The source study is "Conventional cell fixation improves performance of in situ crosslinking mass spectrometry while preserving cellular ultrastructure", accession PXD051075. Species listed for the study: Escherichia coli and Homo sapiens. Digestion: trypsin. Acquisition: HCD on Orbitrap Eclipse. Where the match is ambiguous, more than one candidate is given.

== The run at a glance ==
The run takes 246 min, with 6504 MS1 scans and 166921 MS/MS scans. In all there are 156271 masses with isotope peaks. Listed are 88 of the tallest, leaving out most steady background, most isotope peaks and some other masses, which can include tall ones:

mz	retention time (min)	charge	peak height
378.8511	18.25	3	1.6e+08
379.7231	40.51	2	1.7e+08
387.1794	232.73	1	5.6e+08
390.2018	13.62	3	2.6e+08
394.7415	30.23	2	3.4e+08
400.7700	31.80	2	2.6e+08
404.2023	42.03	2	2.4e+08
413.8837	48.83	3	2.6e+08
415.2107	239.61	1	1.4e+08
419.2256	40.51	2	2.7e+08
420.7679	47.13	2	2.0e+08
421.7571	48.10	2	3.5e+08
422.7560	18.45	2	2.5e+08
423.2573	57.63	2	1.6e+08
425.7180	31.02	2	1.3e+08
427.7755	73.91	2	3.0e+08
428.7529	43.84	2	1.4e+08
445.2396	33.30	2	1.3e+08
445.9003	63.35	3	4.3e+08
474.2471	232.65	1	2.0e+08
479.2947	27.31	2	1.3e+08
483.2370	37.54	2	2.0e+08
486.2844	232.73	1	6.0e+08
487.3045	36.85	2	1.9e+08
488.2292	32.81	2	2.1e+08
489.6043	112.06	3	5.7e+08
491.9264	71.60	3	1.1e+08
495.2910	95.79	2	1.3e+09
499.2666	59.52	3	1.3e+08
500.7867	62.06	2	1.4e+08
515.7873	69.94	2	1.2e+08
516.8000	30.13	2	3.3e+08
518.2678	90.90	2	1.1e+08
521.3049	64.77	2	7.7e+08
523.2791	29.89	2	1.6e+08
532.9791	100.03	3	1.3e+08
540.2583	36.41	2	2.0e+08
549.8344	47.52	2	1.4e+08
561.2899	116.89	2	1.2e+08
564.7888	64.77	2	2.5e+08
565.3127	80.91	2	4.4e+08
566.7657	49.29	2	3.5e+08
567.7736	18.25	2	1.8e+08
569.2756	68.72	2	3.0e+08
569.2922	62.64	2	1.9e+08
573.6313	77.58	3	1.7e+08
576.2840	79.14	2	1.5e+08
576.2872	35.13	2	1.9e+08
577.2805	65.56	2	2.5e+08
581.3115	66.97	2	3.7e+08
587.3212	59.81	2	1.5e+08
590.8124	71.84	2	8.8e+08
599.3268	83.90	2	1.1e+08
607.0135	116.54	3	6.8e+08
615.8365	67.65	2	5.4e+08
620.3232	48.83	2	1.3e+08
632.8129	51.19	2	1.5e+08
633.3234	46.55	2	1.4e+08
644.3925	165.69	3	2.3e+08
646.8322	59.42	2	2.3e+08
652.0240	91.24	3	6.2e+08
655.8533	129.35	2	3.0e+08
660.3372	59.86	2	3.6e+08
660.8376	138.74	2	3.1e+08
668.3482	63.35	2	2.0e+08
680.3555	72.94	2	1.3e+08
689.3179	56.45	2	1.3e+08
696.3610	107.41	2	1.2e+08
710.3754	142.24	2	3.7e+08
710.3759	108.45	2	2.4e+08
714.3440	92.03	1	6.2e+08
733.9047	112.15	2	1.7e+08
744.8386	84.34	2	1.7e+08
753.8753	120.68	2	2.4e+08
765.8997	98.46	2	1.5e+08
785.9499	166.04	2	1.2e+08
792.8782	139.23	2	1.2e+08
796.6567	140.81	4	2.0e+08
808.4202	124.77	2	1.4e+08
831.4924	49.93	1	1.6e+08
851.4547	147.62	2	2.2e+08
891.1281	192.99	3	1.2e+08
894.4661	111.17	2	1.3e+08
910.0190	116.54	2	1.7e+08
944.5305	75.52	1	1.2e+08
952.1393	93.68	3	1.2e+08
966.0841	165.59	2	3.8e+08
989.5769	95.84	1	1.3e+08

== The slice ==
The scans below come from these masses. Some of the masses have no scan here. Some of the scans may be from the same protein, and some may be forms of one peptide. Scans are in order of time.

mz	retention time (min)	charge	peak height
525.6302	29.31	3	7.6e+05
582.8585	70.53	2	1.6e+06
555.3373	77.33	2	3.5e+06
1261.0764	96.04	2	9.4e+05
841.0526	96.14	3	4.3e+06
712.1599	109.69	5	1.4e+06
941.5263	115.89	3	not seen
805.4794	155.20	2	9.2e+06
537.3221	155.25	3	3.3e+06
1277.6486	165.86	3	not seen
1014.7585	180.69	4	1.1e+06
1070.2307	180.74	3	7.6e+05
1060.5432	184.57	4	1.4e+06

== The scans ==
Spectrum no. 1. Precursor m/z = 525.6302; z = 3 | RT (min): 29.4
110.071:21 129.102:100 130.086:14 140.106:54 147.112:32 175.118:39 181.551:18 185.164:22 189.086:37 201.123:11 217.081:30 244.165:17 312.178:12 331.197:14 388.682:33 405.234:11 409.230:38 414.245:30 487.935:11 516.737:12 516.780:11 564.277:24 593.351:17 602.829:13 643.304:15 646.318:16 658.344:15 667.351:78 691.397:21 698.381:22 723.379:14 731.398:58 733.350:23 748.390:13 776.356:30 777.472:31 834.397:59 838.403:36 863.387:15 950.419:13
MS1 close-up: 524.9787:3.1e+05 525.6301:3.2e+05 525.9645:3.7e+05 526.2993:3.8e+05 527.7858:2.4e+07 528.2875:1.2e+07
Fragment assignments: y1-H2O 129.102, y1-NH3 130.086, y1 147.112, y12+++ 487.935, y10++ 602.829, b11++ 658.344, y11++ 667.351, y6 691.397, y12++ 731.398
Peptide candidates:
#1 IKELREN(+0.98)TQTTIK	0.95
From: Heterogeneous nuclear ribonucleoprotein K (HNRNPK, P61978)

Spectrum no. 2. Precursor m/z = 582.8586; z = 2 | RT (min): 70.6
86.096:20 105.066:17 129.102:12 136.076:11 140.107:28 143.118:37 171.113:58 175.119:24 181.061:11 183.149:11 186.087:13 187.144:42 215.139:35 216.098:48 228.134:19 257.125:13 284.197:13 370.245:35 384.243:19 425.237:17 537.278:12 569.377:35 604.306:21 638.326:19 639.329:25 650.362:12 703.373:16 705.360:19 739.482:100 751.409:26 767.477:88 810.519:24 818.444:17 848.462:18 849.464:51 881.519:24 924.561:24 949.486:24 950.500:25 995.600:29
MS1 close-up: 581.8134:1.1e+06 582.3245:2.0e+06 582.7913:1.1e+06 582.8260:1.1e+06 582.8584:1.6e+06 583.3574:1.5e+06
Fragment assignments: imm L/I 86.096, a2 143.118, b2 171.113, y1 175.119, b3 284.197, y6++ 384.243, y4 569.377, y6 767.477, y7 881.519
Peptide candidates:
#1 AVLNPTPIK(+56.03)R	0.90
From: Rho-related GTP-binding protein RhoG (RHOG, P84095)

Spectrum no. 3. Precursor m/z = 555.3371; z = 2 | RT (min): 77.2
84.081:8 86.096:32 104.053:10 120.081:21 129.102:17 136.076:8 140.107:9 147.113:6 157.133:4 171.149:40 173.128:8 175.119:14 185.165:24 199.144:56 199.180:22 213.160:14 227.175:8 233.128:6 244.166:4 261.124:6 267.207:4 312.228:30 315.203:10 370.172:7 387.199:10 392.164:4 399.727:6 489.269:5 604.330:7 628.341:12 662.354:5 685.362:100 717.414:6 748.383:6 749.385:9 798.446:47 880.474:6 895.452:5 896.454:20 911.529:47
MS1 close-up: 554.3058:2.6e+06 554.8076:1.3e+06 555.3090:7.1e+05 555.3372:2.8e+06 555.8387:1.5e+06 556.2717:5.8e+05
Fragment assignments: imm L/I 86.096, a2 171.149, y1 175.119, int(VL-CO) 185.165, b2 199.144, int(LI-CO) 199.180, int(VL) 213.160, int(LI) 227.175, b3 312.228, y3-NH3 370.172, y3 387.199, y7++ 399.727, y5 628.341, y6 685.362, y7 798.446, y8 911.529
Peptide candidates:
#1 VVLIGGK(+56.03)PDR	0.90
From: Heterogeneous nuclear ribonucleoprotein K (HNRNPK, P61978)

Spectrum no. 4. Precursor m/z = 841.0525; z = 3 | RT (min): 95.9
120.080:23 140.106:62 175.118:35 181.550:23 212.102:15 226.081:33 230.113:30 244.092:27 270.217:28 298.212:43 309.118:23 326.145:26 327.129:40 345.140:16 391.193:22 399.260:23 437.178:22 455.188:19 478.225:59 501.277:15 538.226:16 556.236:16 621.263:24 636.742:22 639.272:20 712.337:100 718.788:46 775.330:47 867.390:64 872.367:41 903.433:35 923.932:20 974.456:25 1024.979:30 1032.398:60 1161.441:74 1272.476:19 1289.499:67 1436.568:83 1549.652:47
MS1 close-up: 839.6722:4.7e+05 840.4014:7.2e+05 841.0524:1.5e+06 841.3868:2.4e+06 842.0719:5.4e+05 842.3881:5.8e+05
Fragment assignments: imm F 120.080, y1 175.118, int(TQ-H2O) 212.102, b2-H2O 226.081, int(TQ) 230.113, b2 244.092, int(IK(+56.03)-CO) 270.217, int(IK(+56.03)) 298.212, int(HST) 326.145, b3-H2O 327.129, b3 345.140, y3 391.193, int(TIK(+56.03)) 399.260, b4-H2O 455.188, y4 478.225, int(PHSTD) 538.226, b5-H2O 556.236, y10-NH3++ 636.742, y6 712.337, y11++ 718.788, y12++ 775.330, y13++ 867.390, y7 872.367, y14++ 923.932, y15++ 974.456, y16++ 1024.979, y8 1032.398, y9 1161.441, y10-NH3 1272.476, y10 1289.499, y11 1436.568, y12 1549.652
Peptide candidates:
#1 ENTQTTIK(+56.03)LFQEC(+57.02)C(+57.02)PHSTDR	0.90
From: Heterogeneous nuclear ribonucleoprotein K (HNRNPK, P61978)

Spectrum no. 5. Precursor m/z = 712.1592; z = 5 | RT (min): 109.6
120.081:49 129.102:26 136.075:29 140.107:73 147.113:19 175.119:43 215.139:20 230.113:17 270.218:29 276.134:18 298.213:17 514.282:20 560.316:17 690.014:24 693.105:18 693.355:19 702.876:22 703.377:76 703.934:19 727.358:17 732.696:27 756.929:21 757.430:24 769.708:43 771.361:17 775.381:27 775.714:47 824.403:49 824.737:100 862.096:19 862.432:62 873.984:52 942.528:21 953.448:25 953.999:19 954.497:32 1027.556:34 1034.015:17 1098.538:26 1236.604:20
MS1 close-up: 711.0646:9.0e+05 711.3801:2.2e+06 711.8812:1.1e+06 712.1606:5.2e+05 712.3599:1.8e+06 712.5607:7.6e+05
Fragment assignments: imm F 120.081, y1 175.119, y19+++ 732.696, y14++ 756.929, y14++ isotope 757.430, y20+++ 775.381, y20+++ isotope 775.714, y21+++ 824.403, y21+++ isotope 824.737, y22+++ 862.096, y22+++ isotope 862.432, y16++ 873.984, y17++ 953.999, b8-H2O 954.497, y18++ 1034.015, y19++ 1098.538
Peptide candidates:
#1 ENTQTTIK(+56.03)LFQEC(+57.02)C(+57.02)PHSTDRVVLIGGKPDR isolated at M+1	0.40
From: Heterogeneous nuclear ribonucleoprotein K (HNRNPK, P61978), if the peptide is right

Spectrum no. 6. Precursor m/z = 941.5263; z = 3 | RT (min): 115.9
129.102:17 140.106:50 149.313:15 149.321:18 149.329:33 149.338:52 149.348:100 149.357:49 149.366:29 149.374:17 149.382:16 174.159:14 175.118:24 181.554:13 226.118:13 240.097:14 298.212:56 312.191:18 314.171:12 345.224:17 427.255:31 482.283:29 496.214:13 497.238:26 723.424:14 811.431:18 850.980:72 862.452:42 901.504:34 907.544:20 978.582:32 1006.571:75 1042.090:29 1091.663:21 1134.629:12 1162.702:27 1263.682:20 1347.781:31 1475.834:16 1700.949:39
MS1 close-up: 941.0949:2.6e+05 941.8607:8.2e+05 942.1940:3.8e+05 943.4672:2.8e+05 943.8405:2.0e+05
Fragment assignments: y1 175.118, int(PQ) 226.118, b2 298.212, int(PIT) 312.191, int(K(+56.03)E) 314.171, y3 345.224, b3 427.255, y4 482.283, y6 723.424, b7 811.431, y15++ 850.980, y16++ 901.504, y7 907.544, y8 978.582, y18++ 1006.571, y19++ 1042.090, y9 1091.663, y21++ 1134.629, y10 1162.702, y12 1347.781, y13 1475.834, y15 1700.949
Peptide candidates:
#1 LK(+56.03)EQGQAPITPQQGQALAK(+56.03)QIHAVR	0.90
From: Rho-related GTP-binding protein RhoG (RHOG, P84095)

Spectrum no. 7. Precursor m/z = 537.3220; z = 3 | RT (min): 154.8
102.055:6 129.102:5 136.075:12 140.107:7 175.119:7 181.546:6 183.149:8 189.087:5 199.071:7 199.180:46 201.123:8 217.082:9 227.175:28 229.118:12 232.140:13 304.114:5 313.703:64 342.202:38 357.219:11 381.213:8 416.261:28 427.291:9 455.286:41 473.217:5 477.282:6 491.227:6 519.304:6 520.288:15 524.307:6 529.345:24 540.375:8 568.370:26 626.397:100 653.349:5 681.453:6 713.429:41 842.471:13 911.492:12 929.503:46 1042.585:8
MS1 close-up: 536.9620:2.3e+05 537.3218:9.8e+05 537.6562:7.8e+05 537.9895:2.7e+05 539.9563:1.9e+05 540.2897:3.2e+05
Fragment assignments: imm E 102.055, y1 175.119, int(SE-CO) 189.087, int(SE-H2O) 199.071, a2 199.180, int(IS) 201.123, int(SE) 217.082, b2 227.175, int(LD) 229.118, y2 232.140, int(SES) 304.114, y5++ 313.703, int(ILD) 342.202, y6++ 357.219, y3 416.261, a4 427.291, b4 455.286, y4 529.345, a5 540.375, b5 568.370, y5 626.397, b6 681.453, y6 713.429, y7 842.471, y8-H2O 911.492, y8 929.503, y9 1042.585
Peptide candidates:
#1 IILDLISESPIK(+56.03)GR	0.90
From: Heterogeneous nuclear ribonucleoprotein K (HNRNPK, P61978)

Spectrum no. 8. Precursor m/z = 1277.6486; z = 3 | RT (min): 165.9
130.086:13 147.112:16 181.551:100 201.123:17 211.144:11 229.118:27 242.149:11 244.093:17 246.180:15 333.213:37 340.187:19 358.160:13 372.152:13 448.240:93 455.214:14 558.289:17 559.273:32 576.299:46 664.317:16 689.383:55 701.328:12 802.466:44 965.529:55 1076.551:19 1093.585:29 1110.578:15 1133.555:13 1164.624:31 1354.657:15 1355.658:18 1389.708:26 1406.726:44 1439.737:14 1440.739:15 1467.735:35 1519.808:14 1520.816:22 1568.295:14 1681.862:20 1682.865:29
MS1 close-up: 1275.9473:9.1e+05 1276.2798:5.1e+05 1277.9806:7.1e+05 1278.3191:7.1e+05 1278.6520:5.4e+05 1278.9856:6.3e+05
Fragment assignments: y1-NH3 130.086, y1 147.112, a2 201.123, int(PL) 211.144, b2 229.118, int(QI) 242.149, int(QD) 244.093, y2 246.180, y3 333.213, int(EPL) 340.187, b3 358.160, int(QDQ) 372.152, y4 448.240, b4 455.214, y5-H2O 558.289, y5-NH3 559.273, y5 576.299, y6 689.383, y7 802.466, y8 965.529, y9 1093.585, y10 1164.624, b12 1354.657, b12 isotope 1355.658, y12-NH3 1389.708, y12 1406.726, a13 1439.737, a13 isotope 1440.739, b13 1467.735, y13 1519.808, y13 isotope 1520.816, b15 1681.862, b15 isotope 1682.865
Peptide candidates:
#1 IDEPLEGSEDRIITITGTQDQIQNAQYLLQN(+0.98)SVK	0.98
From: Heterogeneous nuclear ribonucleoprotein K (HNRNPK, P61978)

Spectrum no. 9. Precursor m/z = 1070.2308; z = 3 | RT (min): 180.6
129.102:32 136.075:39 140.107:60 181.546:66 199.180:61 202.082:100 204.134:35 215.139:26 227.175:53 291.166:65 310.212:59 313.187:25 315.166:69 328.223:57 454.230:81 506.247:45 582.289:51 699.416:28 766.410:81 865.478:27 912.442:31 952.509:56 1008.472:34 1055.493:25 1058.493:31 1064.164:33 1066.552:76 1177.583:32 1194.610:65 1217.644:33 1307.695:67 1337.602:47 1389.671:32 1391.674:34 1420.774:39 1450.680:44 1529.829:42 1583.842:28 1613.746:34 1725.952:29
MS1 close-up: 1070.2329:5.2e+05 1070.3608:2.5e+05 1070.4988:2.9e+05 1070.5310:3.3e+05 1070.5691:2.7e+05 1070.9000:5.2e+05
Fragment assignments: y1-H2O 129.102, imm Y 136.075, a2 199.180, int(NS) 202.082, y2 204.134, int(IT) 215.139, b2 227.175, y3 291.166, b3-H2O 310.212, int(K(+56.03)Q) 313.187, b3 328.223, y4 454.230, y5 582.289, y6 766.410, y7 865.478, y8 952.509, y9 1066.552, y10-NH3 1177.583, y10 1194.610, y11 1307.695, y12 1420.774, y13 1583.842
Peptide candidates:
#1 IITITGTQDQIQNAQYLLQNSVK(+56.03)QYSGK	0.90
From: Heterogeneous nuclear ribonucleoprotein K (HNRNPK, P61978)

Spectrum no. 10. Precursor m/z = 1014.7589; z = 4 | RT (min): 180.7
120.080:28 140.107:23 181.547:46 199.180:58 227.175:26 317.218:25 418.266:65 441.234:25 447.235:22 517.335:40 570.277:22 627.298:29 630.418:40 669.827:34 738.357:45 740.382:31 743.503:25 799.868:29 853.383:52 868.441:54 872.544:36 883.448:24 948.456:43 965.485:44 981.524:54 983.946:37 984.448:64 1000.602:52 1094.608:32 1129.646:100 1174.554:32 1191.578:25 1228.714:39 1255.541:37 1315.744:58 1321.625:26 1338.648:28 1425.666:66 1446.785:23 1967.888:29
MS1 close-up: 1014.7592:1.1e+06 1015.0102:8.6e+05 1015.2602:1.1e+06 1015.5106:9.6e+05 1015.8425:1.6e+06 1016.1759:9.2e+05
Fragment assignments: a2 199.180, b2 227.175, int(PTLE) 441.234, y3 447.235, int(PTLEE) 570.277, int(PTLEEG) 627.298, y5 738.357, y6 853.383, y16++ 983.946, y16++ isotope 984.448, b10 1094.608, y9 1255.541
Peptide candidates:
#1 IIPTLEEGLQLPSPTATSQLPLESDAVEC(+57.02)LN(+0.98)YQHYK	0.60
From: Heterogeneous nuclear ribonucleoprotein K (HNRNPK, P61978), if the peptide is right

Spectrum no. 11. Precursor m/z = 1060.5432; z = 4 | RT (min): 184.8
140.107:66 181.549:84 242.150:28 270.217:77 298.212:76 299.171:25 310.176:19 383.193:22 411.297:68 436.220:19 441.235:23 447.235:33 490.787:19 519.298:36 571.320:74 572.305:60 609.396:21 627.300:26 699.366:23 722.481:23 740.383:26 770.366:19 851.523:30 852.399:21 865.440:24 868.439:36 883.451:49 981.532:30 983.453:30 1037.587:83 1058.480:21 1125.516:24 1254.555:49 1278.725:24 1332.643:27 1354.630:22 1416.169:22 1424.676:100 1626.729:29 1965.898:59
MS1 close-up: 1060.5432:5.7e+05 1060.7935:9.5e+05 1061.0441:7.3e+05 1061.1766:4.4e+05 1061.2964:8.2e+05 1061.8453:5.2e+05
Fragment assignments: int(LQ) 242.150, a2 270.217, b2 298.212, int(GLQ) 299.171, y2 310.176, int(PSPT) 383.193, b3 411.297, int(PTLE) 441.235, y3 447.235, b8++ 490.787, b9++ 519.298, b5 609.396, int(PTLEEG) 627.300, b6 722.481, b7 851.523, y6 852.399, y16++ 983.453, b9 1037.587, y8 1125.516, y9 1254.555, b11 1278.725, y23++ 1332.643, y25-NH3++ 1416.169, y13 1626.729, y16 1965.898
Peptide candidates:
#1 K(+56.03)IIPTLEEGLQLPSPTATSQLPLESDAVEC(+57.02)LNYQHYK	0.20
#2 (+56.03)-KIIPTLEEGLQLPSPTATSQLPLESDAVEC(+57.02)LNYQHYK	0.15
Localization is not certain.
From: Heterogeneous nuclear ribonucleoprotein K (HNRNPK, P61978), if the peptide is right

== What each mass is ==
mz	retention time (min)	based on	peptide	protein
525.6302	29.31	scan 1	IKELREN(+0.98)TQTTIK	HNRNPK
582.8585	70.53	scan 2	AVLNPTPIK(+56.03)R	RHOG
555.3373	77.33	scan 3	VVLIGGK(+56.03)PDR	HNRNPK
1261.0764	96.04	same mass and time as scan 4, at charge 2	ENTQTTIK(+56.03)LFQEC(+57.02)C(+57.02)PHSTDR	HNRNPK
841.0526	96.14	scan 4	ENTQTTIK(+56.03)LFQEC(+57.02)C(+57.02)PHSTDR	HNRNPK
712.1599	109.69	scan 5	ENTQTTIK(+56.03)LFQEC(+57.02)C(+57.02)PHSTDRVVLIGGKPDR isolated at M+1 (only a guess)	HNRNPK, if the peptide is right
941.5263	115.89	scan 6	LK(+56.03)EQGQAPITPQQGQALAK(+56.03)QIHAVR	RHOG
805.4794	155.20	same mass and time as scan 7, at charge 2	IILDLISESPIK(+56.03)GR	HNRNPK
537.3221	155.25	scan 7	IILDLISESPIK(+56.03)GR	HNRNPK
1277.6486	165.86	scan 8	IDEPLEGSEDRIITITGTQDQIQNAQYLLQN(+0.98)SVK	HNRNPK
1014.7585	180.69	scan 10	IIPTLEEGLQLPSPTATSQLPLESDAVEC(+57.02)LN(+0.98)YQHYK (uncertain)	HNRNPK, if the peptide is right
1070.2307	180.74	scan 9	IITITGTQDQIQNAQYLLQNSVK(+56.03)QYSGK	HNRNPK
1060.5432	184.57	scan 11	K(+56.03)IIPTLEEGLQLPSPTATSQLPLESDAVEC(+57.02)LNYQHYK (only a guess)	HNRNPK, if the peptide is right

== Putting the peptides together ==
- Scans 1, 3, 4, 7, 8 and 9: 6 peptides of Heterogeneous nuclear ribonucleoprotein K (HNRNPK, P61978). These scans cover residues 167-201, 208-221 and 423-461 of its 463 residues. Scans 5, 10 and 11 may belong here too.
- Scans 2 and 6: 2 peptides of Rho-related GTP-binding protein RhoG (RHOG, P84095). These scans cover residues 129-153 and 175-184 of its 191 residues.